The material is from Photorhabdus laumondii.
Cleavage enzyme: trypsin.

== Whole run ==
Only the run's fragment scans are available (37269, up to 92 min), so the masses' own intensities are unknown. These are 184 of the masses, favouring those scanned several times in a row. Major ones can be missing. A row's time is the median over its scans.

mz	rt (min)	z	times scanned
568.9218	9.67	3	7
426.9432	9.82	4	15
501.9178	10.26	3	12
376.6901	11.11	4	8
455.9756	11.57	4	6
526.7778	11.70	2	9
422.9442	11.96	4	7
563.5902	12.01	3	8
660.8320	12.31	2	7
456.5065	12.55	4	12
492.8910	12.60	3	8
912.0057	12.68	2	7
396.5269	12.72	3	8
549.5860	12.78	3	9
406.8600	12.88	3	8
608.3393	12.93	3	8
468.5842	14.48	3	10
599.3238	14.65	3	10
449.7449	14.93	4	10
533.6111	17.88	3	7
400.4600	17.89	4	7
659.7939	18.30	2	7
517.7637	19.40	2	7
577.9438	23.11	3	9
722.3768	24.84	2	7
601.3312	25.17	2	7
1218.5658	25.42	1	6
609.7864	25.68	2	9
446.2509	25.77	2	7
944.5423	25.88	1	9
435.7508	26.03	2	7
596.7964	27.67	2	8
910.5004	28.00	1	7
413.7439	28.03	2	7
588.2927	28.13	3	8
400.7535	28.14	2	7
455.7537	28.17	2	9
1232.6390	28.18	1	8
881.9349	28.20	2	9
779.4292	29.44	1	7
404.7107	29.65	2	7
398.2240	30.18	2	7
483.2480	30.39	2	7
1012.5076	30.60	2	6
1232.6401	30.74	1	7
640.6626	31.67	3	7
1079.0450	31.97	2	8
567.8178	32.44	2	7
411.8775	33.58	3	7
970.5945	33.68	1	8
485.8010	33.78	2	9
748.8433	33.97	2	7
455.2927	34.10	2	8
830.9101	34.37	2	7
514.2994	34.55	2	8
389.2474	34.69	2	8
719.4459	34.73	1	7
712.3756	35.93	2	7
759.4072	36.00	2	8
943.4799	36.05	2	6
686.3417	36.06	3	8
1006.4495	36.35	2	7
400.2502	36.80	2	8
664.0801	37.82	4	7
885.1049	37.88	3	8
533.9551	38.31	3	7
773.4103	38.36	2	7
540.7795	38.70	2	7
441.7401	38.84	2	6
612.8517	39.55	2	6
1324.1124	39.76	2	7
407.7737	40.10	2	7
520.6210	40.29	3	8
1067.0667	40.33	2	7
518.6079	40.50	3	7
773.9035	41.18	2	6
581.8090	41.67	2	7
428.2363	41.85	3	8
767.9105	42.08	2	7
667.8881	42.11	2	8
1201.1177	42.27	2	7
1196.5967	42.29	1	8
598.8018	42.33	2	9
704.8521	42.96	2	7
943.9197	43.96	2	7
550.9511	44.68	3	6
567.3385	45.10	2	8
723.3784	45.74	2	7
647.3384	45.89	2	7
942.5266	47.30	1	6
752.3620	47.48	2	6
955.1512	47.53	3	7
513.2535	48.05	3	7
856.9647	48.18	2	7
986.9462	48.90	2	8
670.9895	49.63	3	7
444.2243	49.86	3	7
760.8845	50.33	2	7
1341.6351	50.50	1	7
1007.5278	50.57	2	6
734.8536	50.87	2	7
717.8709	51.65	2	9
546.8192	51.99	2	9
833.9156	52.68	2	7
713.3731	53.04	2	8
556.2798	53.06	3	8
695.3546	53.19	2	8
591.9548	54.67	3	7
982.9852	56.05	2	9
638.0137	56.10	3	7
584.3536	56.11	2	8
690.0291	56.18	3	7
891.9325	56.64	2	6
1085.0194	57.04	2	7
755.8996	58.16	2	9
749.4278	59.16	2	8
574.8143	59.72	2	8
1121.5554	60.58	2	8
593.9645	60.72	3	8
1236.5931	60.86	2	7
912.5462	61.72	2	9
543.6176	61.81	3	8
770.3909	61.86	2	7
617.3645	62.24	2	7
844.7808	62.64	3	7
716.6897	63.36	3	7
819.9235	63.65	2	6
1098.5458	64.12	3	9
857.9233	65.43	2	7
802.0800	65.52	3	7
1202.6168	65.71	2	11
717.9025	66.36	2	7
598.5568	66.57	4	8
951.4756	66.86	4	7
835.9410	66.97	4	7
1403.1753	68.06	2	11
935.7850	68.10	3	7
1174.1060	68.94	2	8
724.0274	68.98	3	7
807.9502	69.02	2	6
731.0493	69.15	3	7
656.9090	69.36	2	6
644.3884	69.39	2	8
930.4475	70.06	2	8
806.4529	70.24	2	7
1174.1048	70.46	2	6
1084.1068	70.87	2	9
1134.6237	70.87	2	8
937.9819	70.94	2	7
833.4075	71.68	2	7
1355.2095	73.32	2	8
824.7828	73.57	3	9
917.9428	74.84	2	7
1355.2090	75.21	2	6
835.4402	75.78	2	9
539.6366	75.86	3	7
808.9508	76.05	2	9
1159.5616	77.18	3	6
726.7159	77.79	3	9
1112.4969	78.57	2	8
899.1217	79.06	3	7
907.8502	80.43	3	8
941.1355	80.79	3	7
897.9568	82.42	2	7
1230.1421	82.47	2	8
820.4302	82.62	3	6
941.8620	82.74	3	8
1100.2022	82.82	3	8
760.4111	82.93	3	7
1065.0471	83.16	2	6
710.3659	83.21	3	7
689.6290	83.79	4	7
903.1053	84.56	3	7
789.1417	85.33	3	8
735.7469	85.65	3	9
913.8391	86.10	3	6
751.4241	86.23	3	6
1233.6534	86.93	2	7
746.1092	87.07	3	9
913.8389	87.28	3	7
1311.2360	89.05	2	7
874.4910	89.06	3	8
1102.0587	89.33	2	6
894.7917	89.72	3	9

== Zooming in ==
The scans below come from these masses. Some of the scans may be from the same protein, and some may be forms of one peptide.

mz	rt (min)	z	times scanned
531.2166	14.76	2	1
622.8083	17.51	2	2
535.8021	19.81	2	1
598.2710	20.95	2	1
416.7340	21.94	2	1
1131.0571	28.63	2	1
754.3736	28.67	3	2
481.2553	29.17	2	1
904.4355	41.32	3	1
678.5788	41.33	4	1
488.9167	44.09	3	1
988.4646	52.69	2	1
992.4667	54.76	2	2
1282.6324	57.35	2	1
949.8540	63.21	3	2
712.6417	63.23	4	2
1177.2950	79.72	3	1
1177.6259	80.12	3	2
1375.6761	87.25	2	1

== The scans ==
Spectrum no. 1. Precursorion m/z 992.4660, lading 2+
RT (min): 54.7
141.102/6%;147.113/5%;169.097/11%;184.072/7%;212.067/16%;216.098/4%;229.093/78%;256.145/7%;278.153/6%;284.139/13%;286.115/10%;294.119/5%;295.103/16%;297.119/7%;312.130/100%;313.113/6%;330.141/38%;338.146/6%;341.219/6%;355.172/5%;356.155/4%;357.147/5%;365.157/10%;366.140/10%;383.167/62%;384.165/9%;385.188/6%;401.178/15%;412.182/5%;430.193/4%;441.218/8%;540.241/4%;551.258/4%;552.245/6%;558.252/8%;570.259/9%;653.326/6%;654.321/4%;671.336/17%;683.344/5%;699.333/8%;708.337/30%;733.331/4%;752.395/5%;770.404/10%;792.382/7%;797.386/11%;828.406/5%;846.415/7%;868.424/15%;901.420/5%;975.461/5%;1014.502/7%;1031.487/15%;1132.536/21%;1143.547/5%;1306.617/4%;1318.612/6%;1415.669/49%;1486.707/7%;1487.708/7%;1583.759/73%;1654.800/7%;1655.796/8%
Interpretation: NNTAPAPWTYANIEYMK [0.99]
Peak labels: 312.130: b3-H2O, 229.093: b2, 1583.759: y13, 383.167: b4-H2O, 1415.669: y11, 330.141: b3, 708.337: y11(2+), 1132.536: y9, 212.067: b2-NH3, 401.178: b4, 1031.487: y8, 868.424: y7, 284.139: internal PW, 797.386: y6, 169.097: internal AP, 570.259: y4, 384.165: b4-H2O M+1, 441.218: y3, 1655.796: y14 M+1, 699.333: y11-H2O(2+), 558.252: y9-NH3(2+), 256.145: internal PW-CO, 792.382: y13(2+), 1654.800: y14, 1487.708: y12 M+1, 1486.707: y12, 141.102: internal AP-CO, 278.153: y2, 313.113: b3-NH3, 1318.612: y10, 385.188: internal PWT, 552.245: b6-NH3, 355.172: internal APW, 683.344: y5, 147.113: y1, 733.331: internal PWTYAN, 551.258: b6-H2O, 216.098: internal NT

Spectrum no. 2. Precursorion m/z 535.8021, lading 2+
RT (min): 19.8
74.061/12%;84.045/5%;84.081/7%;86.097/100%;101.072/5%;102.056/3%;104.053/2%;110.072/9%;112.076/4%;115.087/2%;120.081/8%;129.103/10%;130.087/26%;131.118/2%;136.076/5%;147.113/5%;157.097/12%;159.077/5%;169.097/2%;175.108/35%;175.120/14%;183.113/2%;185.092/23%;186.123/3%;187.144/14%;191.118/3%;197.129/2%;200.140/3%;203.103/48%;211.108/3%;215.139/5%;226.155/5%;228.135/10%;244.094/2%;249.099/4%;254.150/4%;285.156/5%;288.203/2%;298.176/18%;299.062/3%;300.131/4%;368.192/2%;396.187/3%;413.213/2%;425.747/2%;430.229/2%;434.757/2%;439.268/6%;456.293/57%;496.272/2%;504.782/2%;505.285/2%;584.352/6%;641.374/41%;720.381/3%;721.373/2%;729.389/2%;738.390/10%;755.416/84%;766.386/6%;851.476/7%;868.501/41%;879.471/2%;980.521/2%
Interpretation: TTINGQPALR [0.99]
Peak labels: 86.097: imm L/I, 755.416: y7, 456.293: y4, 203.103: b2, 641.374: y6, 868.501: y8, 175.108: a2, 185.092: b2-H2O, 298.176: b3-H2O, 187.144: internal TI-CO, 175.120: y1, 74.061: a1, 228.135: internal IN, 738.390: y7-NH3, 851.476: y8-NH3, 584.352: y5, 439.268: y4-NH3, 285.156: internal ING, 101.072: imm Q, 215.139: internal TI, 84.045: imm Q-NH3, 300.131: internal NGQ, 200.140: internal IN-CO, 288.203: y2, 197.129: internal TI-H2O, 413.213: internal INGQ, 169.097: internal PA, 430.229: b4, 434.757: y8(2+)

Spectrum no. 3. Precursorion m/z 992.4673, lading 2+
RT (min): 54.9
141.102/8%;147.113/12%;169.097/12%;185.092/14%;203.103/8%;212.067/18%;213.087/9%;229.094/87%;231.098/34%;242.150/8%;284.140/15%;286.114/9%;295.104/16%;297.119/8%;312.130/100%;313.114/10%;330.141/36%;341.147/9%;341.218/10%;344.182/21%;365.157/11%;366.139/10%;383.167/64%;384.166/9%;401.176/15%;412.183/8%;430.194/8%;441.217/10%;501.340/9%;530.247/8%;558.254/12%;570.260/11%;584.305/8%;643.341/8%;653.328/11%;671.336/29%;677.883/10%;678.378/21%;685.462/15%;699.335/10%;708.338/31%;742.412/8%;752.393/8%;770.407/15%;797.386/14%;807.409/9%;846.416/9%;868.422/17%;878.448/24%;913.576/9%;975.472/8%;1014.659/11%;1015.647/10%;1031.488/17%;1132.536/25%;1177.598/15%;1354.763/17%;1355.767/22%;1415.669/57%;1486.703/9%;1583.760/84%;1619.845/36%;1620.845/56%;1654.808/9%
Same precursor as scan 1 and at about the same time. Recurring here: that scan's y7, y8, y9, y11, y11(2+), y12, y13 and y14.
Interpretation: NNTAPAPWTYANIEYMK [0.99]
Peak labels: 312.130: b3-H2O, 229.094: b2, 1583.760: y13, 383.167: b4-H2O, 1415.669: y11, 330.141: b3, 708.338: y11(2+), 1132.536: y9, 212.067: b2-NH3, 868.422: y7, 1031.488: y8, 401.176: b4, 284.140: internal PW, 797.386: y6, 147.113: y1, 558.254: y9-NH3(2+), 169.097: internal AP, 570.260: y4, 313.114: b3-NH3, 699.335: y11-H2O(2+), 441.217: y3, 1486.703: y12, 384.166: b4-H2O M+1, 1654.808: y14, 141.102: internal AP-CO

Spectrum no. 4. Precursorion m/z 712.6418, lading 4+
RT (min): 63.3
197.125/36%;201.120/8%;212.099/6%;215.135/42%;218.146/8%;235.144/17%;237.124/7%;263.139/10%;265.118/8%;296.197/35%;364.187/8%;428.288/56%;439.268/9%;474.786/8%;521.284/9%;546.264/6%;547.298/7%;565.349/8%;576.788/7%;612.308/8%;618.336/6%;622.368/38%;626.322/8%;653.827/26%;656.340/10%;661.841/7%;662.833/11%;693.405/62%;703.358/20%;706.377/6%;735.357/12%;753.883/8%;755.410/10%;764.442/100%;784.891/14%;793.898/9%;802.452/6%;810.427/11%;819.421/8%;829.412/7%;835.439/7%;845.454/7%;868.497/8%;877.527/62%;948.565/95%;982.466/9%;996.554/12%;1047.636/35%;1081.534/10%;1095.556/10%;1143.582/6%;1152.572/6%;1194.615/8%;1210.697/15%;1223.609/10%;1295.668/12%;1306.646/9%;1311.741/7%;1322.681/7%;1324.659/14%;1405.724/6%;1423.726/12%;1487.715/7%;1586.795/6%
Interpretation: LTVYTTRPDTFLGATYVAIAAGHPLAK [0.99]
Peak labels: 764.442: y8, 948.565: y10, 693.405: y7, 877.527: y9, 428.288: y4, 622.368: y6, 1047.636: y11, 296.197: b3-H2O, 235.144: internal VY-CO, 1210.697: y12, 1295.668: b11, 810.427: b15-H2O(2+), 263.139: internal VY, 439.268: y9(2+), 201.120: internal TV, 265.118: internal YT, 474.786: y10(2+), 364.187: internal TVY, 565.349: y5, 845.454: y24(3+), 237.124: internal YT-CO, 1311.741: y13

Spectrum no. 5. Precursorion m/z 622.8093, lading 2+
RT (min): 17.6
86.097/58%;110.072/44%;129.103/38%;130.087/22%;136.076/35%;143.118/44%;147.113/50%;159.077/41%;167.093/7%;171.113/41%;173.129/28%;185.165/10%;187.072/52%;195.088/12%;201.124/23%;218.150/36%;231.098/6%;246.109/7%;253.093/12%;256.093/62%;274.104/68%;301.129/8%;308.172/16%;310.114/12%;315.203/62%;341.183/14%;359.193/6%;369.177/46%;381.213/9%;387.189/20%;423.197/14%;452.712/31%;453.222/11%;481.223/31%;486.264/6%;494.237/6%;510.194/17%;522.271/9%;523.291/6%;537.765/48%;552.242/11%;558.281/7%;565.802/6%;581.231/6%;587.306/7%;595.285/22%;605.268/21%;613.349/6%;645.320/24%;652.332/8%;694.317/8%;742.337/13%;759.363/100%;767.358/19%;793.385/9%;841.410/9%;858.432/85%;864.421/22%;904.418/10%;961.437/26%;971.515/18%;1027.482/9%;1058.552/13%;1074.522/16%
Interpretation: DASLVNSNEPAK [0.99]
Peak labels: 759.363: y7, 858.432: y8, 274.104: b3, 256.093: b3-H2O, 315.203: y3, 86.097: imm L/I, 187.072: b2, 147.113: y1, 369.177: b4-H2O, 159.077: a2, 129.103: y1-H2O, 218.150: y2, 645.320: y6, 201.124: y2-NH3, 130.087: y1-NH3, 387.189: b4, 971.515: y9, 742.337: y7-NH3, 1058.552: y10, 841.410: y8-NH3, 246.109: a3, 359.193: a4

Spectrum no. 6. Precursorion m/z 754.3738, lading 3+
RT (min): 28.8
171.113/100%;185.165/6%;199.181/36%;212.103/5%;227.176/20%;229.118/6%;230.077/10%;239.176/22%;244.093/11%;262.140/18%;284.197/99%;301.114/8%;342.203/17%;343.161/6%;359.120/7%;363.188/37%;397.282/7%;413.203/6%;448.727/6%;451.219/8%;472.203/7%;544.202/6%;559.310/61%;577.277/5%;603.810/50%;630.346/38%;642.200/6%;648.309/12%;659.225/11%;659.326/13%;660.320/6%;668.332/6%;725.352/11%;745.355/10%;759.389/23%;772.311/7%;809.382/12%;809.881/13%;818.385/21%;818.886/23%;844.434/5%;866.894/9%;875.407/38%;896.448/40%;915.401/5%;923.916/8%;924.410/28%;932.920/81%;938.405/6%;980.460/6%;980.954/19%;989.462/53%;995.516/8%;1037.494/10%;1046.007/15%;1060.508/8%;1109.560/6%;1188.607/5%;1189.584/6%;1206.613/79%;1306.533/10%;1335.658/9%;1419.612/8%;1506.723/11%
Interpretation: AVILDNEGNEPNVHEAPVTDK [0.99]
Peak labels: 171.113: b2, 284.197: b3, 932.920: y17(2+), 1206.613: y11, 559.310: y5, 989.462: y18(2+), 603.810: y11(2+), 896.448: y8, 875.407: y16(2+), 630.346: y6, 363.188: y3, 199.181: internal IL-CO, 924.410: y17-NH3(2+), 818.886: y15(2+) M+1, 759.389: y7, 818.385: y15(2+), 227.176: internal IL, 980.954: y18-NH3(2+), 262.140: y2, 342.203: internal ILD, 1046.007: y19(2+), 809.881: y15-H2O(2+) M+1, 659.326: y12-H2O(2+), 648.309: internal PNVHEA, 809.382: y15-H2O(2+), 1506.723: y14, 725.352: y13(2+), 244.093: internal NE, 1037.494: b10-H2O, 745.355: y14-NH3(2+), 230.077: internal DN, 866.894: y16-NH3(2+), 1335.658: y12, 995.516: y9, 923.916: y17-H2O(2+), 301.114: internal NEG, 472.203: internal LDNE, 397.282: b4, 359.120: internal DNE, 343.161: internal LDN, 448.727: y8(2+), 980.460: y18-H2O(2+), 668.332: y12(2+), 1109.560: y10, 1189.584: y11-NH3, 229.118: internal LD, 413.203: internal PVTD, 577.277: internal PNVHE, 212.103: internal PN, 1188.607: y11-H2O

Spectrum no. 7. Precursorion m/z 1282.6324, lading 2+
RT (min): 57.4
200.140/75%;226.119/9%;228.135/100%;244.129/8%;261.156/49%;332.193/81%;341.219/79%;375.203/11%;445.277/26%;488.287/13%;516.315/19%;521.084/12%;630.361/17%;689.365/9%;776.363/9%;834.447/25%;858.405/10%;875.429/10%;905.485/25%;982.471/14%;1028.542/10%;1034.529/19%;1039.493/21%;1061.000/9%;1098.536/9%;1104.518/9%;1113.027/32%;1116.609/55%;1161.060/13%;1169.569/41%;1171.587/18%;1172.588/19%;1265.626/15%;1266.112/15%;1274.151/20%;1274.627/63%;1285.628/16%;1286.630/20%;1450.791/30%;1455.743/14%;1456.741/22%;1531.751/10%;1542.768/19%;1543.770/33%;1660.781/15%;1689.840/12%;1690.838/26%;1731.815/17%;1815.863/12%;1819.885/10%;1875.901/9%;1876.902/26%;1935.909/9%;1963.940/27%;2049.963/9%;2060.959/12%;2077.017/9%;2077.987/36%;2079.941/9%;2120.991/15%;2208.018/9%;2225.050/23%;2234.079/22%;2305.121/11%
Interpretation: NILFNSGEFSGLNHEAGFNAIANK [0.99]
Peak labels: 228.135: b2, 332.193: y3, 341.219: b3, 200.140: a2, 261.156: y2, 1543.770: y15 M+1, 445.277: y4, 905.485: y9, 834.447: y8, 1456.741: y14 M+1, 1286.630: y12 M+1, 1172.588: y11 M+1, 1542.768: y15, 516.315: y5, 1034.529: y10, 1171.587: y11, 630.361: y6, 1285.628: y12, 1455.743: y14, 488.287: b4, 1689.840: y16, 375.203: internal LFN, 875.429: b8, 858.405: b8-NH3, 1875.901: y18, 689.365: b6, 244.129: y2-NH3

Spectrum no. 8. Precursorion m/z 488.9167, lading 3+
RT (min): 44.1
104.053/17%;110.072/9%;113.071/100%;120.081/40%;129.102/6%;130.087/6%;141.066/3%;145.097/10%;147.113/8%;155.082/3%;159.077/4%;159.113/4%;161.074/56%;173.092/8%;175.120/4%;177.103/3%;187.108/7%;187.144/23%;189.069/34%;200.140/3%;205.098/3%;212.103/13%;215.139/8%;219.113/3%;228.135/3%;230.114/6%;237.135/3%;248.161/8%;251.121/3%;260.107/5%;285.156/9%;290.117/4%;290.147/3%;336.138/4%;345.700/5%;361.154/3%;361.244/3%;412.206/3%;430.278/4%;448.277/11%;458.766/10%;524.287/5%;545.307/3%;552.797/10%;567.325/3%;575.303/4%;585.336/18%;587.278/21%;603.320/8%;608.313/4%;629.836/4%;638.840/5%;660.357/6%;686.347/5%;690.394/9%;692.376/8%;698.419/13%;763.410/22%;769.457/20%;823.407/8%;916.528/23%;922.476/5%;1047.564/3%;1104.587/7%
Interpretation: GMATGMFAIHSLTK [0.99]
Peak labels: 161.074: a2, 120.081: imm F, 189.069: b2, 187.144: internal LT-CO, 916.528: y8, 769.457: y7, 585.336: y5, 104.053: imm M, 212.103: internal ATG-H2O, 698.419: y6, 448.277: y4, 458.766: y8(2+), 145.097: internal AT-CO, 552.797: y10(2+), 110.072: imm H, 215.139: internal LT, 248.161: y2, 603.320: y11(2+), 147.113: y1, 173.092: internal AT, 1104.587: y10, 230.114: internal ATG, 129.102: y1-H2O, 130.087: y1-NH3, 524.287: y9(2+), 260.107: b3, 638.840: y12(2+), 629.836: y12-H2O(2+), 336.138: internal GMF, 290.117: internal TGM, 159.077: internal TG, 141.066: internal TG-H2O, 155.082: internal AT-H2O, 567.325: y5-H2O, 361.154: b4, 361.244: y3, 219.113: internal FA, 1047.564: y9
Probably mixed in: FGLNIVHVPAEDR (3+), giving 175.120: y1, 205.098: b2, 290.147: y2, 545.307: b5, 587.278: y5, 686.347: y6, 823.407: y7, 922.476: y8

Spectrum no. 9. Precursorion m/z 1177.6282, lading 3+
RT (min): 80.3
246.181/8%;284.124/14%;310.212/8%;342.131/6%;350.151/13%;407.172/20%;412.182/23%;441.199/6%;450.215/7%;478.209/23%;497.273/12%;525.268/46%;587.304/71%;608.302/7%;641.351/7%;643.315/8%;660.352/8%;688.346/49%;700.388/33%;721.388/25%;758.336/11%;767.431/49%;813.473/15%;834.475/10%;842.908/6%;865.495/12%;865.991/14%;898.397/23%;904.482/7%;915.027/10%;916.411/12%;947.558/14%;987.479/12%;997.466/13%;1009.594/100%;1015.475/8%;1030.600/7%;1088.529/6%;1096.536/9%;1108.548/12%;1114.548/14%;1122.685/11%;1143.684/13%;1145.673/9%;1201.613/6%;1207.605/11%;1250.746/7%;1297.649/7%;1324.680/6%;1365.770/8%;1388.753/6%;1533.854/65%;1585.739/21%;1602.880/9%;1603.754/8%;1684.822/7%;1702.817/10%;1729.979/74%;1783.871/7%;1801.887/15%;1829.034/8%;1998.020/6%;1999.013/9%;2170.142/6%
Interpretation: YWGAPIPMATLEN[Deamidated]GTVVPVPADQLPVILPEDVK [0.90]
Peak labels: 1009.594: y9, 1729.979: y16, 587.304: y5, 1533.854: y14, 767.431: y14(2+), 688.346: b6, 525.268: internal PADQL, 700.388: y6, 412.182: internal PADQ, 478.209: b4, 1585.739: b15-H2O, 407.172: b3, 1801.887: b17, 813.473: y7, 284.124: internal PAD, 865.991: y16(2+) M+1, 350.151: b2, 865.495: y16(2+), 987.479: b9, 1122.685: y10, 1702.817: b16, 915.027: y17(2+), 1999.013: b19 M+1, 1603.754: b15, 660.352: a6, 246.181: y2, 310.212: internal LPV, 643.315: internal PMATLE, 1829.034: y17, 1365.770: y12, 1250.746: y11, 1783.871: b17-H2O, 1684.822: b16-H2O, 450.215: a4, 608.302: internal PVPADQ, 342.131: internal PED, 1088.529: b10, 1998.020: b19, 1201.613: b11, 441.199: internal PEDV

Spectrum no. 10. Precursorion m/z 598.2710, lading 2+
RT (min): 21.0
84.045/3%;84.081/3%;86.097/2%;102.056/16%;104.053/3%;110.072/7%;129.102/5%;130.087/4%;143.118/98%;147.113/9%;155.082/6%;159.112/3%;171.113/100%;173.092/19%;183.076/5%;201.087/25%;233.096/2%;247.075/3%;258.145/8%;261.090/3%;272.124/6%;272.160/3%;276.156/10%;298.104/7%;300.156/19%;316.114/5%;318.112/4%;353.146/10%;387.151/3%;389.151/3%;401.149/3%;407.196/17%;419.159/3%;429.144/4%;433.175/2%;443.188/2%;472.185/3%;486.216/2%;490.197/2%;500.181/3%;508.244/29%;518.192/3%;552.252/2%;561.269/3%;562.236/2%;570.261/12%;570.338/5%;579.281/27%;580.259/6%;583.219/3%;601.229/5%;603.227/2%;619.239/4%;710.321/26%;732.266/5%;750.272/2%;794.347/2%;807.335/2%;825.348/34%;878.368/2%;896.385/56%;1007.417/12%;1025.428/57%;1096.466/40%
Interpretation: VAEADMATMEK [0.99]
Peak labels: 171.113: b2, 143.118: a2, 1025.428: y9, 896.385: y8, 1096.466: y10, 825.348: y7, 508.244: y4, 579.281: y5, 710.321: y6, 201.087: internal AE, 300.156: b3, 173.092: internal AT, 407.196: y3, 102.056: imm E, 1007.417: y9-H2O, 276.156: y2, 147.113: y1, 258.145: y2-H2O, 298.104: internal EAD-H2O, 272.124: internal AEA, 155.082: internal AT-H2O, 129.102: y1-H2O, 316.114: internal EAD, 183.076: internal AE-H2O, 130.087: y1-NH3, 318.112: internal ADM, 104.053: imm M, 272.160: a3, 84.045: imm E-H2O, 84.081: imm K-NH3, 561.269: y5-H2O, 389.151: internal ADMA, 247.075: internal DM, 387.151: internal AEAD, 419.159: internal DMAT, 261.090: internal ME, 233.096: internal TM, 486.216: b5, 433.175: internal ATME, 878.368: y8-H2O, 807.335: y7-H2O

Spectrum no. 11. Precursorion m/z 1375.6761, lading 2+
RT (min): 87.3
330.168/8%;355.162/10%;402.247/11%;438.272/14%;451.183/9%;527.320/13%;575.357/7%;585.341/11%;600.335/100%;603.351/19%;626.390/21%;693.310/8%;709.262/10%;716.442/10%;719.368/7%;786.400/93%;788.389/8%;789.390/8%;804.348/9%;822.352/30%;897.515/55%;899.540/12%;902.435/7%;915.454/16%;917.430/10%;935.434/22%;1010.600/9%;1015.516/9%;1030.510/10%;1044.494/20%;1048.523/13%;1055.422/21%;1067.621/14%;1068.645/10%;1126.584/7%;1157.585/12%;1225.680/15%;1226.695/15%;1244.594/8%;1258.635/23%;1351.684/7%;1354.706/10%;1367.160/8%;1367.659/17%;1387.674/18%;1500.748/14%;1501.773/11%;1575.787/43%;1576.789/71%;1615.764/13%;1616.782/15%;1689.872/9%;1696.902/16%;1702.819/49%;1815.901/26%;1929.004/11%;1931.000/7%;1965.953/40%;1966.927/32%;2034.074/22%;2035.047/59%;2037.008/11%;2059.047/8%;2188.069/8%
Interpretation: ITDYAEELLSDLETLEEWPEQVK [0.99]
Peak labels: 600.335: y5, 1702.819: y14, 822.352: b7, 1815.901: y15, 1258.635: y10, 935.434: b8, 1044.494: y8, 1387.674: y11, 1367.659: precursor-NH3(2+) M+1, 915.454: y7, 1616.782: y13 M+1, 1500.748: y12, 1048.523: b9, 1615.764: y13, 1157.585: y9, 1929.004: y16, 1501.773: y12 M+1, 1030.510: b9-H2O, 355.162: internal PEQ, 917.430: b8-H2O, 451.183: internal TDYA, 804.348: b7-H2O, 330.168: b3, 693.310: b6, 1367.160: precursor-NH3(2+)

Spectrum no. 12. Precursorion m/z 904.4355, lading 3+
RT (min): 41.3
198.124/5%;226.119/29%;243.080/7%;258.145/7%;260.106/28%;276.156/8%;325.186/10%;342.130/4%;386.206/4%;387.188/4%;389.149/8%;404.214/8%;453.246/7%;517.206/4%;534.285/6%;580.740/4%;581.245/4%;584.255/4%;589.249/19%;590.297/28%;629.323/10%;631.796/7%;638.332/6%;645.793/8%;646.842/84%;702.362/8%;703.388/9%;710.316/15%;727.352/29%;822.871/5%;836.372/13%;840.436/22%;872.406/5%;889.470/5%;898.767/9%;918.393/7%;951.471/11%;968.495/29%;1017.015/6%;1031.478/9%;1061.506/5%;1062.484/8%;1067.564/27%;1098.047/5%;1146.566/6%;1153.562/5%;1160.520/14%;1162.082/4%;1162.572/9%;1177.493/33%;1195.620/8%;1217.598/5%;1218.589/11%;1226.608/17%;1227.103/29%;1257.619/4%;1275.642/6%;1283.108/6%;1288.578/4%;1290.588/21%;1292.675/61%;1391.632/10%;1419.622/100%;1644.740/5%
Interpretation: MQEQYRPEDIEPQVQLHWQEK [0.99]
Peak labels: 1419.622: b11, 646.842: y10(2+), 1292.675: y10, 1177.493: b9, 727.352: y5, 226.119: internal PQ, 1227.103: y19(2+) M+1, 968.495: y7, 260.106: b2, 590.297: y4, 1067.564: y8, 840.436: y6, 1290.588: b10, 589.249: b9(2+), 1226.608: y19(2+), 710.316: b11(2+), 836.372: b6, 951.471: y7-NH3, 1391.632: a11, 325.186: internal PQV, 1162.572: y18(2+) M+1, 703.388: internal PQVQLH, 898.767: precursor-NH3(3+), 276.156: y2, 702.362: y11-H2O(2+), 404.214: y3, 389.149: b3, 1195.620: y9, 645.793: b10(2+), 243.080: b2-NH3, 453.246: internal PQVQ, 258.145: y2-H2O, 638.332: y10-NH3(2+), 534.285: y8(2+), 1283.108: b20(2+), 1275.642: y10-NH3, 1061.506: b17(2+), 1098.047: y17(2+), 822.871: b13(2+), 198.124: internal PQ-CO, 1217.598: y19-H2O(2+), 1644.740: b13, 872.406: b14(2+), 1153.562: y18-NH3(2+), 387.188: y3-NH3, 386.206: y3-H2O, 1162.082: y18(2+), 342.130: internal PED, 584.255: internal PEDIE, 581.245: internal HWQE, 580.740: b9-NH3(2+), 517.206: b4

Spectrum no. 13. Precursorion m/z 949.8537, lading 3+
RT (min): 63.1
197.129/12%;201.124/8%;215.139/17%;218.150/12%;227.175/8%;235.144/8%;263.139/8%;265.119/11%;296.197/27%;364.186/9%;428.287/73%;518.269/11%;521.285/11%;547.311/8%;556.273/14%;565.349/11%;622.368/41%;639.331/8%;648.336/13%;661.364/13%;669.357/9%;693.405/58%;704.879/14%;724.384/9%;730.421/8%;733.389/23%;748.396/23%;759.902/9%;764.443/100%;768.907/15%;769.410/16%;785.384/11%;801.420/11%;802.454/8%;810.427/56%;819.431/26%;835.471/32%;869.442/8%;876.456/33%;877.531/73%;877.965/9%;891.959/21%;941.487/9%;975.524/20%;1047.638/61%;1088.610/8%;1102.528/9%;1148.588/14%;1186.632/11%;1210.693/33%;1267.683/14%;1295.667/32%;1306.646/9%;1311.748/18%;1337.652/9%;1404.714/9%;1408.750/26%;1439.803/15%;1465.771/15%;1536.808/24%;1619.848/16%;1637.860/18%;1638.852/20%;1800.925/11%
Same neutral mass as scan 4, at another charge and at about the same time. Recurring here: that scan's y5, y6, y7, y8, y9, y11, y12 and y13.
Interpretation: LTVYTTRPDTFLGATYVAIAAGHPLAK [0.99]
Peak labels: 764.443: y8, 877.531: y9, 428.287: y4, 1047.638: y11, 693.405: y7, 810.427: b15-H2O(2+), 622.368: y6, 1210.693: y12, 835.471: b7, 1295.667: b11, 296.197: b3-H2O, 1408.750: b12, 819.431: b15(2+), 1536.808: b14, 733.389: b13(2+), 891.959: b16-H2O(2+), 1638.852: b15 M+1, 1311.748: y13, 1637.860: b15, 215.139: b2, 769.410: b14(2+) M+1, 1619.848: b15-H2O, 768.907: b14(2+), 1465.771: b13, 1439.803: y15, 1148.588: b10, 704.879: b12(2+), 1267.683: y24(2+), 648.336: b11(2+), 218.150: y2, 197.129: b2-H2O, 1800.925: b16, 565.349: y5, 265.119: internal YT, 941.487: b17-H2O(2+), 759.902: b14-H2O(2+), 364.186: internal TVY, 724.384: b13-H2O(2+), 201.124: y2-NH3, 235.144: internal VY-CO, 639.331: b11-H2O(2+), 263.139: internal VY

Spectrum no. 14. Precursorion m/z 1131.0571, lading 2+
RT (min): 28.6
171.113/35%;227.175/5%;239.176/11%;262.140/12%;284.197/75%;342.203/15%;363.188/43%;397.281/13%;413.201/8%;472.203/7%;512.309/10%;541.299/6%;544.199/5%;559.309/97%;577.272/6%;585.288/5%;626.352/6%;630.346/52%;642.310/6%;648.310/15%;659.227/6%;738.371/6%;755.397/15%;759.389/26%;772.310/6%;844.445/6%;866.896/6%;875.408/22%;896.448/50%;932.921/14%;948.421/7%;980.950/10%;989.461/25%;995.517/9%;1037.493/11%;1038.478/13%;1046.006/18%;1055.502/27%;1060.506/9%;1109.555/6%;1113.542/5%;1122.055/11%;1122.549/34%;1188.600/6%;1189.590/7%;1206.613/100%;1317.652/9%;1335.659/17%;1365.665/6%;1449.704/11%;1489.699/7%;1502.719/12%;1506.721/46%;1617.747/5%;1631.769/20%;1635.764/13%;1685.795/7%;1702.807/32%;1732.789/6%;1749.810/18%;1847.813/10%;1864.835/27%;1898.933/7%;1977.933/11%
Same neutral mass as scan 6, in a different charge state and at about the same time. The peaks in common include scan 6's y10, y11, y12, y14, y16(2+), y17(2+), y18(2+) and y19(2+).
Interpretation: AVILDNEGNEPNVHEAPVTDK [0.99]
Peak labels: 1206.613: y11, 559.309: y5, 284.197: b3, 630.346: y6, 896.448: y8, 1506.721: y14, 363.188: y3, 171.113: b2, 1122.549: precursor-NH3(2+), 1702.807: b16, 1055.502: b10, 1864.835: y17, 759.389: y7, 989.461: y18(2+), 875.408: y16(2+), 1631.769: b15, 1046.006: y19(2+), 1749.810: y16, 1335.659: y12, 755.397: b7, 342.203: internal ILD, 648.310: internal PNVHEA, 932.921: y17(2+), 1635.764: y15, 397.281: b4, 1038.478: b10-NH3, 1502.719: b14, 262.140: y2, 1122.055: precursor-H2O(2+), 1037.493: b10-H2O, 1977.933: y18, 1449.704: y13, 1847.813: y17-NH3, 980.950: y18-NH3(2+), 512.309: b5, 995.517: y9, 1317.652: y12-H2O, 413.201: internal PVTD, 1189.590: y11-NH3, 472.203: internal LDNE, 1489.699: y14-NH3, 1898.933: b18, 1188.600: y11-H2O, 541.299: y5-H2O, 738.371: b7-NH3, 1109.555: y10, 1365.665: b13, 866.896: y16-NH3(2+), 577.272: internal PNVHE, 626.352: b6, 1732.789: y16-NH3, 1617.747: y15-H2O, 227.175: internal IL

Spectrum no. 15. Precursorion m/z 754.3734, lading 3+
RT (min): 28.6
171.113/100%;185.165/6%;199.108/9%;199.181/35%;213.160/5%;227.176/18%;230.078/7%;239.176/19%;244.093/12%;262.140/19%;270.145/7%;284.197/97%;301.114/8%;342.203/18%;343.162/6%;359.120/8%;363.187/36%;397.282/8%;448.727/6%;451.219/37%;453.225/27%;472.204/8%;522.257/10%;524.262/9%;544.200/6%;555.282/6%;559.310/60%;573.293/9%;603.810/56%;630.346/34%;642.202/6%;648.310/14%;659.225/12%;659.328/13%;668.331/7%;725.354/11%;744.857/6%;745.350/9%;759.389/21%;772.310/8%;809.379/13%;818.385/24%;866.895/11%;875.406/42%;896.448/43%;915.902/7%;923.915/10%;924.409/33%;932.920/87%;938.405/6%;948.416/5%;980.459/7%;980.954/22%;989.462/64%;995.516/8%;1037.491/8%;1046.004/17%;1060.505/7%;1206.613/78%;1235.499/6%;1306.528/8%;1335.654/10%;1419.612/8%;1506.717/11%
The same precursor as scan 6 and at about the same time. Recurring here: scan 6's y12(2+), y13(2+), y14, y15(2+), y16(2+), y17(2+), y18(2+) and y19(2+).
Interpretation: AVILDNEGNEPNVHEAPVTDK [0.99]
Peak labels: 171.113: b2, 284.197: b3, 932.920: y17(2+), 1206.613: y11, 989.462: y18(2+), 559.310: y5, 603.810: y11(2+), 896.448: y8, 875.406: y16(2+), 363.187: y3, 199.181: internal IL-CO, 630.346: y6, 924.409: y17-NH3(2+), 818.385: y15(2+), 980.954: y18-NH3(2+), 759.389: y7, 262.140: y2, 342.203: internal ILD, 227.176: internal IL, 1046.004: y19(2+), 648.310: internal PNVHEA, 659.328: y12-H2O(2+), 809.379: y15-H2O(2+), 244.093: internal NE, 866.895: y16-NH3(2+), 1506.717: y14, 725.354: y13(2+), 923.915: y17-H2O(2+), 1335.654: y12, 745.350: y14-NH3(2+), 995.516: y9, 472.204: internal LDNE, 301.114: internal NEG, 397.282: b4, 359.120: internal DNE, 1037.491: b10-H2O, 668.331: y12(2+), 230.078: internal DN, 980.459: y18-H2O(2+), 343.162: internal LDN, 185.165: internal VI-CO, 555.282: y10(2+), 448.727: y8(2+), 744.857: y14-H2O(2+), 213.160: internal VI

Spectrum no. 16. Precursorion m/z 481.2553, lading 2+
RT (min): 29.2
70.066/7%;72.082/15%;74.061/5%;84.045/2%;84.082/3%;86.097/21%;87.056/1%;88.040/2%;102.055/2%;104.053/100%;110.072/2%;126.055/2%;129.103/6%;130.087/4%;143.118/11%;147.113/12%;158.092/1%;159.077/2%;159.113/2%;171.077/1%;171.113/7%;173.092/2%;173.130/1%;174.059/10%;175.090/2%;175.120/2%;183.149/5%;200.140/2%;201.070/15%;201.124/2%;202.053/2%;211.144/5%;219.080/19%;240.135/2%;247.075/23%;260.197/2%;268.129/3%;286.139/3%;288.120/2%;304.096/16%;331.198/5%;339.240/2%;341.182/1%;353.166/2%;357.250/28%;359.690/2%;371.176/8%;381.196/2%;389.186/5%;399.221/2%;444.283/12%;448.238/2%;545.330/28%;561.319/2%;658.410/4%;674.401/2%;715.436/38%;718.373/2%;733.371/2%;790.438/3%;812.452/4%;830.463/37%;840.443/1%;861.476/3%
Interpretation: MDGITSPIK [0.99]
Peak labels: 104.053: imm M, 715.436: y7, 830.463: y8, 357.250: y3, 545.330: y5, 247.075: b2, 86.097: imm L/I, 219.080: a2, 304.096: b3, 147.113: y1, 444.283: y4, 143.118: internal GI-CO, 70.066: imm P, 171.113: internal GI, 129.103: y1-H2O, 74.061: imm T, 211.144: internal PI, 183.149: internal PI-CO, 130.087: y1-NH3, 658.410: y6, 812.452: y8-H2O, 84.082: imm K-NH3, 286.139: internal DGI, 339.240: y3-H2O, 88.040: imm D, 399.221: internal ITSP, 260.197: y2

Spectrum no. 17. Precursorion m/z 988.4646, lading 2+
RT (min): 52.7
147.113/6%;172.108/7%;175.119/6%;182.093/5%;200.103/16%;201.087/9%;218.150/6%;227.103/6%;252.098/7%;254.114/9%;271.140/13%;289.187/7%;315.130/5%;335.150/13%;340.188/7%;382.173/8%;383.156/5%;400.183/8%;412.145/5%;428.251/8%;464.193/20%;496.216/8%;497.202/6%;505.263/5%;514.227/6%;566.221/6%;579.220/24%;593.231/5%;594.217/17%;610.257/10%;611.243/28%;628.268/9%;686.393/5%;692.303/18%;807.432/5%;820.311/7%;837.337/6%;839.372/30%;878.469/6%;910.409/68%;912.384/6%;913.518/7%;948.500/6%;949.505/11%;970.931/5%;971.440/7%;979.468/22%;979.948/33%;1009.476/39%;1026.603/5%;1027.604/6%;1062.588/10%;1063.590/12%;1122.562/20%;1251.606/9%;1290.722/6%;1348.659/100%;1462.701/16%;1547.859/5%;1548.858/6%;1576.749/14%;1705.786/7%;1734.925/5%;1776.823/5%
Interpretation: QAAENNPELVAFIDEC[Carbamidomethyl]R [0.99]
Peak labels: 1348.659: y11, 910.409: y7, 1009.476: y8, 979.948: precursor-NH3(2+), 839.372: y6, 611.243: b6-NH3, 579.220: y4, 464.193: y3, 1122.562: y9, 692.303: y5, 200.103: b2, 1462.701: y12, 1576.749: y13, 335.150: y2, 271.140: b3, 610.257: b6-H2O, 628.268: b6, 1251.606: y10, 201.087: internal AE, 254.114: b3-NH3, 382.173: b4-H2O, 400.183: b4, 496.216: b5-H2O, 1705.786: y14, 340.188: internal PEL, 172.108: a2, 514.227: b5, 837.337: b8-NH3, 175.119: y1, 227.103: internal PE, 497.202: b5-NH3, 315.130: internal AEN, 1776.823: y15, 182.093: b2-H2O, 383.156: b4-NH3
Probably mixed in: KLADSGLNIIAATSLTDAAK (2+), giving 147.113: y1, 218.150: y2, 289.187: y3, 428.251: b4, 505.263: y5, 948.500: y10

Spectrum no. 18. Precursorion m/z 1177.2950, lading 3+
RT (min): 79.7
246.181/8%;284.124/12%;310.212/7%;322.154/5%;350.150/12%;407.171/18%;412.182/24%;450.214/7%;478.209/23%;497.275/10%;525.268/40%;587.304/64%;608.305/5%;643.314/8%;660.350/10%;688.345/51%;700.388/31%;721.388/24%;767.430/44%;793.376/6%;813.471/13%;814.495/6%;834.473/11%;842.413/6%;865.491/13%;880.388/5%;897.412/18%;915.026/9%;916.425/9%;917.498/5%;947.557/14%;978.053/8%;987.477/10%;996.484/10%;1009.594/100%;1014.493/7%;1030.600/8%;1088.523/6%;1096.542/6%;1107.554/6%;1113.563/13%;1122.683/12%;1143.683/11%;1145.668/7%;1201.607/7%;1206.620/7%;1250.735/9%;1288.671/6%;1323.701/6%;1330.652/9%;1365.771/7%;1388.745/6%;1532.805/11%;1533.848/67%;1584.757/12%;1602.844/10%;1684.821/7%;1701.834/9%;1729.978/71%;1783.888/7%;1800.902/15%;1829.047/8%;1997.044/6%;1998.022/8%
Relative to scan 9, this peptide measures about 1.00 Da lighter. Shared peaks include that scan's y11, y12, y14, y14(2+), y16, y16(2+), y17 and y17(2+). Moved by the same mass: that scan's b16 to 1701.834, b17 to 1800.902.
Interpretation: YWGAPIPMATLENGTVVPVPADQLPVILPEDVK [0.99]
Peak labels: 1009.594: y9, 1729.978: y16, 1533.848: y14, 587.304: y5, 688.345: b6, 767.430: y14(2+), 525.268: internal PADQL, 700.388: y6, 412.182: internal PADQ, 478.209: b4, 407.171: b3, 1800.902: b17, 865.491: y16(2+), 813.471: y7, 284.124: internal PAD, 1122.683: y10, 350.150: b2, 1584.757: b15-H2O, 987.477: b9, 660.350: a6, 1330.652: b12, 1701.834: b16, 1250.735: y11, 915.026: y17(2+), 643.314: internal PMATLE, 1829.047: y17, 246.181: y2, 310.212: internal LPV, 1783.888: b17-NH3, 1201.607: b11, 450.214: a4, 1365.771: y12, 1088.523: b10, 608.305: internal PVPADQ, 322.154: a2

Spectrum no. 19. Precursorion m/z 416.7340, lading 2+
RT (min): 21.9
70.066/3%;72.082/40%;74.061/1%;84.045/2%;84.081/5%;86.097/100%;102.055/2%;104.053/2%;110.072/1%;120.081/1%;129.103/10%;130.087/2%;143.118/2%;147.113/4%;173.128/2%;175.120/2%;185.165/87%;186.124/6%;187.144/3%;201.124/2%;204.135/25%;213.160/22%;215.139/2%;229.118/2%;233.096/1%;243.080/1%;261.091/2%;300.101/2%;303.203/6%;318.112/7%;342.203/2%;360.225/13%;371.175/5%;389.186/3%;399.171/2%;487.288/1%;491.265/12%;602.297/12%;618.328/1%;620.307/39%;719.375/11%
Interpretation: LVEMGVGK [0.99]
Peak labels: 86.097: imm L/I, 185.165: a2, 72.082: imm V, 620.307: y6, 204.135: y2, 213.160: b2, 360.225: y4, 602.297: y6-H2O, 491.265: y5, 719.375: y7, 129.103: y1-H2O, 318.112: internal EMG, 186.124: y2-H2O, 303.203: y3, 84.081: imm K-NH3, 147.113: y1, 201.124: internal VE-CO, 300.101: internal EMG-H2O, 104.053: imm M, 229.118: internal VE, 102.055: imm E, 84.045: imm E-H2O, 342.203: b3, 261.091: internal EM, 130.087: y1-NH3, 243.080: internal EM-H2O, 233.096: internal EM-CO

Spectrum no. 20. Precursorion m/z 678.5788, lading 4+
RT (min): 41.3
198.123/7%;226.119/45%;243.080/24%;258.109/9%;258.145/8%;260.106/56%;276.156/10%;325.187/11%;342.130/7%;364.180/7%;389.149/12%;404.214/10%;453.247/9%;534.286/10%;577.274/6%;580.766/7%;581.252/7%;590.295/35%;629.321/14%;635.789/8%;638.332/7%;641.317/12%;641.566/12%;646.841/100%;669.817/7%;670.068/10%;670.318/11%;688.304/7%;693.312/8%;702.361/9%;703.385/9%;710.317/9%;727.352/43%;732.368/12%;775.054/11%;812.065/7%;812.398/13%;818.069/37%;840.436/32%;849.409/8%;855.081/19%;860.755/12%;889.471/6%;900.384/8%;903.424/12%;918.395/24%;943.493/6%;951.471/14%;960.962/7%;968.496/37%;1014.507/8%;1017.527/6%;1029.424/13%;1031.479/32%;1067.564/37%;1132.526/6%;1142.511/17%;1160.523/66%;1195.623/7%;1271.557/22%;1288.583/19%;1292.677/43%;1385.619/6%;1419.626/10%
Same neutral mass as scan 12, in a different charge state and at about the same time. Recurring here: that scan's y5, y6, y7, y8, y8(2+), y9, y10 and y10(2+).
Interpretation: MQEQYRPEDIEPQVQLHWQEK [0.99]
Peak labels: 646.841: y10(2+), 260.106: b2, 226.119: internal PQ, 727.352: y5, 1292.677: y10, 968.496: y7, 818.069: y19(3+), 1067.564: y8, 590.295: y4, 840.436: y6, 243.080: b2-NH3, 951.471: y7-NH3, 860.755: y20(3+), 389.149: b3, 732.368: y17(3+), 325.187: internal PQV, 775.054: y18(3+), 1419.626: b11, 276.156: y2, 534.286: y8(2+), 404.214: y3, 453.247: internal PQVQ, 710.317: b11(2+), 258.109: internal QE, 702.361: y11-H2O(2+), 703.385: internal PQVQLH, 258.145: y2-H2O, 638.332: y10-NH3(2+), 1195.623: y9, 364.180: y5(2+), 198.123: internal PQ-CO, 342.130: internal PED, 581.252: internal HWQE, 577.274: internal EQYR

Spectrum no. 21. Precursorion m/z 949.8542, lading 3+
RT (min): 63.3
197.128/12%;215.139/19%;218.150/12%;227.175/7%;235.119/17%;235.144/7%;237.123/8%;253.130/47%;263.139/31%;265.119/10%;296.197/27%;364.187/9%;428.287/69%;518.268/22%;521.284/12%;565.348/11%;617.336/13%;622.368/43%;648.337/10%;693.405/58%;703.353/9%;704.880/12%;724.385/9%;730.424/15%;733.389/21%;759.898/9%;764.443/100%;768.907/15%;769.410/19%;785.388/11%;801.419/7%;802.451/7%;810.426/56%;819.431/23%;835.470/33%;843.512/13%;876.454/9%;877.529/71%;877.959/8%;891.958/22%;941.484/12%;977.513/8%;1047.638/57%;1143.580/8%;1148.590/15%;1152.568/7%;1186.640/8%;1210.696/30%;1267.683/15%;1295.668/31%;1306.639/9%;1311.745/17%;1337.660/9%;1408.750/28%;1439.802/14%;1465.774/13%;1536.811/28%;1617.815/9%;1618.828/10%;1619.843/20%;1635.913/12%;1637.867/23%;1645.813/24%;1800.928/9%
Same precursor as scan 13 and at about the same time. The peaks in common include scan 13's y7, y8, y9, y11, y12, y13, y15 and y24(2+).
Interpretation: LTVYTTRPDTFLGATYVAIAAGHPLAK [0.99]
Peak labels: 764.443: y8, 877.529: y9, 428.287: y4, 693.405: y7, 1047.638: y11, 810.426: b15-H2O(2+), 622.368: y6, 835.470: b7, 263.139: internal VY, 1295.668: b11, 1210.696: y12, 1408.750: b12, 1536.811: b14, 296.197: b3-H2O, 819.431: b15(2+), 1637.867: b15, 891.958: b16-H2O(2+), 733.389: b13(2+), 1619.843: b15-H2O, 215.139: b2, 769.410: b14(2+) M+1, 1311.745: y13, 235.119: internal HP, 768.907: b14(2+), 1148.590: b10, 1267.683: y24(2+), 1439.802: y15, 1465.774: b13, 197.128: b2-H2O, 218.150: y2, 941.484: b17-H2O(2+), 704.880: b12(2+), 565.348: y5, 265.119: internal YT, 648.337: b11(2+), 724.385: b13-H2O(2+), 1800.928: b16, 364.187: internal TVY, 759.898: b14-H2O(2+), 977.513: b18-NH3(2+), 237.123: internal YT-CO, 235.144: internal VY-CO

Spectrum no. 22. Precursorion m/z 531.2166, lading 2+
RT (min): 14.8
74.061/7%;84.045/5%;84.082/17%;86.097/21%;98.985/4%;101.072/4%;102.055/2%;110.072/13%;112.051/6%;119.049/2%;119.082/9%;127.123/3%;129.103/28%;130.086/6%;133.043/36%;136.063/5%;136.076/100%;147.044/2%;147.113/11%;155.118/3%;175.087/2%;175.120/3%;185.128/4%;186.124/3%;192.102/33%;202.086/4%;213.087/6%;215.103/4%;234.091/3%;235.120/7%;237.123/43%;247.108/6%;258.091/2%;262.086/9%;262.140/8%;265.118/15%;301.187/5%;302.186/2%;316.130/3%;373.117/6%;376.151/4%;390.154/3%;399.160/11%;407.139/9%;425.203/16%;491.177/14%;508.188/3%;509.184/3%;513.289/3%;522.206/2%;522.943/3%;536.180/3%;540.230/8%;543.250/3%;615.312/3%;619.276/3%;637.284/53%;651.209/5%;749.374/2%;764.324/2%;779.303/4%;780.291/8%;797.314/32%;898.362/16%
Interpretation: YTC[Carbamidomethyl]PDYDK [0.99]
Peak labels: 136.076: imm Y, 637.284: y5, 237.123: a2, 133.043: imm C(cam), 797.314: y6, 129.103: y1-H2O, 84.082: imm K-NH3, 898.362: y7, 425.203: y3, 265.118: b2, 491.177: internal PDYD, 147.113: y1, 399.160: y6(2+), 407.139: b3-H2O, 262.086: internal TC[Carbamidomethyl], 540.230: y4, 262.140: y2, 780.291: y6-NH3, 74.061: imm T, 247.108: b2-H2O, 130.086: y1-NH3, 373.117: internal C[Carbamidomethyl]PD, 213.087: internal PD, 376.151: internal PDY, 779.303: y6-H2O, 619.276: y5-H2O, 536.180: internal C[Carbamidomethyl]PDY, 390.154: y6-H2O(2+), 234.091: internal TC[Carbamidomethyl]-CO, 522.206: b4, 258.091: internal C[Carbamidomethyl]P

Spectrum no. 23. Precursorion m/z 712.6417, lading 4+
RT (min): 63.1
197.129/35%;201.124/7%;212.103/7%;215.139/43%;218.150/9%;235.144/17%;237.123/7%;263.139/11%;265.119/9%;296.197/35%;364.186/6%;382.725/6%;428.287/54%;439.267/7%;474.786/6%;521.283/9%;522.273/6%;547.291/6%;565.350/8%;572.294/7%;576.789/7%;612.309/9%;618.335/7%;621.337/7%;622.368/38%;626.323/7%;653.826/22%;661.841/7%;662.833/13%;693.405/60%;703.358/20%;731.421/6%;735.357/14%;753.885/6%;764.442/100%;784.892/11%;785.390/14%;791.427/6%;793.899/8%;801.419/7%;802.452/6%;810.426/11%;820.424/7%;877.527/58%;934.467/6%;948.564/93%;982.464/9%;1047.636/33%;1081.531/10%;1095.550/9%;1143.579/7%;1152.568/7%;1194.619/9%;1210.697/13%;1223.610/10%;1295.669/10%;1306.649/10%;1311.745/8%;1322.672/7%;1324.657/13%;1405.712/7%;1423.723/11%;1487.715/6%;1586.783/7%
The same precursor as scan 4 and at about the same time. The peaks in common include that scan's y8, y9, y9(2+), y10, y10(2+), y11, y12 and y13.
Interpretation: LTVYTTRPDTFLGATYVAIAAGHPLAK [0.99]
Peak labels: 764.442: y8, 948.564: y10, 693.405: y7, 877.527: y9, 428.287: y4, 215.139: b2, 622.368: y6, 296.197: b3-H2O, 197.129: b2-H2O, 1047.636: y11, 235.144: internal VY-CO, 1210.697: y12, 263.139: internal VY, 810.426: b15-H2O(2+), 1295.669: b11, 218.150: y2, 265.119: internal YT, 565.350: y5, 1311.745: y13, 237.123: internal YT-CO, 201.124: y2-NH3, 439.267: y9(2+), 382.725: y8(2+), 522.273: internal YTTR, 364.186: internal TVY, 474.786: y10(2+)

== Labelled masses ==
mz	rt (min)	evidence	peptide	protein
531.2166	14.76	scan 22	YTC[Carbamidomethyl]PDYDK	leuS
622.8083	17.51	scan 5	DASLVNSNEPAK	leuS
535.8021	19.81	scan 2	TTINGQPALR	leuS
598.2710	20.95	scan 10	VAEADMATMEK	leuS
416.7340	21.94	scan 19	LVEMGVGK	leuS
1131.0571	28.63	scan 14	AVILDNEGNEPNVHEAPVTDK	leuS
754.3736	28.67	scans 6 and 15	AVILDNEGNEPNVHEAPVTDK	leuS
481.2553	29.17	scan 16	MDGITSPIK	leuS
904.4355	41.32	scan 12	MQEQYRPEDIEPQVQLHWQEK	leuS
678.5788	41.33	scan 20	MQEQYRPEDIEPQVQLHWQEK	leuS
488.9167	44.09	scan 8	GMATGMFAIHSLTK	leuS
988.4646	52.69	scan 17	QAAENNPELVAFIDEC[Carbamidomethyl]R	leuS
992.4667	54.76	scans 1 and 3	NNTAPAPWTYANIEYMK	leuS
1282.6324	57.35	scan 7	NILFNSGEFSGLNHEAGFNAIANK	leuS
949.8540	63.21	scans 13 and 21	LTVYTTRPDTFLGATYVAIAAGHPLAK	leuS
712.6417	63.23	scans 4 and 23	LTVYTTRPDTFLGATYVAIAAGHPLAK	leuS
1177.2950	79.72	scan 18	YWGAPIPMATLENGTVVPVPADQLPVILPEDVK	leuS
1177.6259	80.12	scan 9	YWGAPIPMATLEN[Deamidated]GTVVPVPADQLPVILPEDVK	leuS
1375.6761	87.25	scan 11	ITDYAEELLSDLETLEEWPEQVK	leuS

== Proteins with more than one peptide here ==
- Scans 1, 2, 3, 4, 5, 6, 7, 8, 9, 10, 11, 12, 13, 14, 15, 16, 17, 18, 19, 20, 21, 22 and 23: 15 peptides of Leucine--tRNA ligase (leuS, Q7N755). These scans cover residues 1-21, 93-109, 195-217, 243-286, 290-300, 302-315, 358-410, 427-468, 476-485, 503-510 and 550-561 of its 860 residues.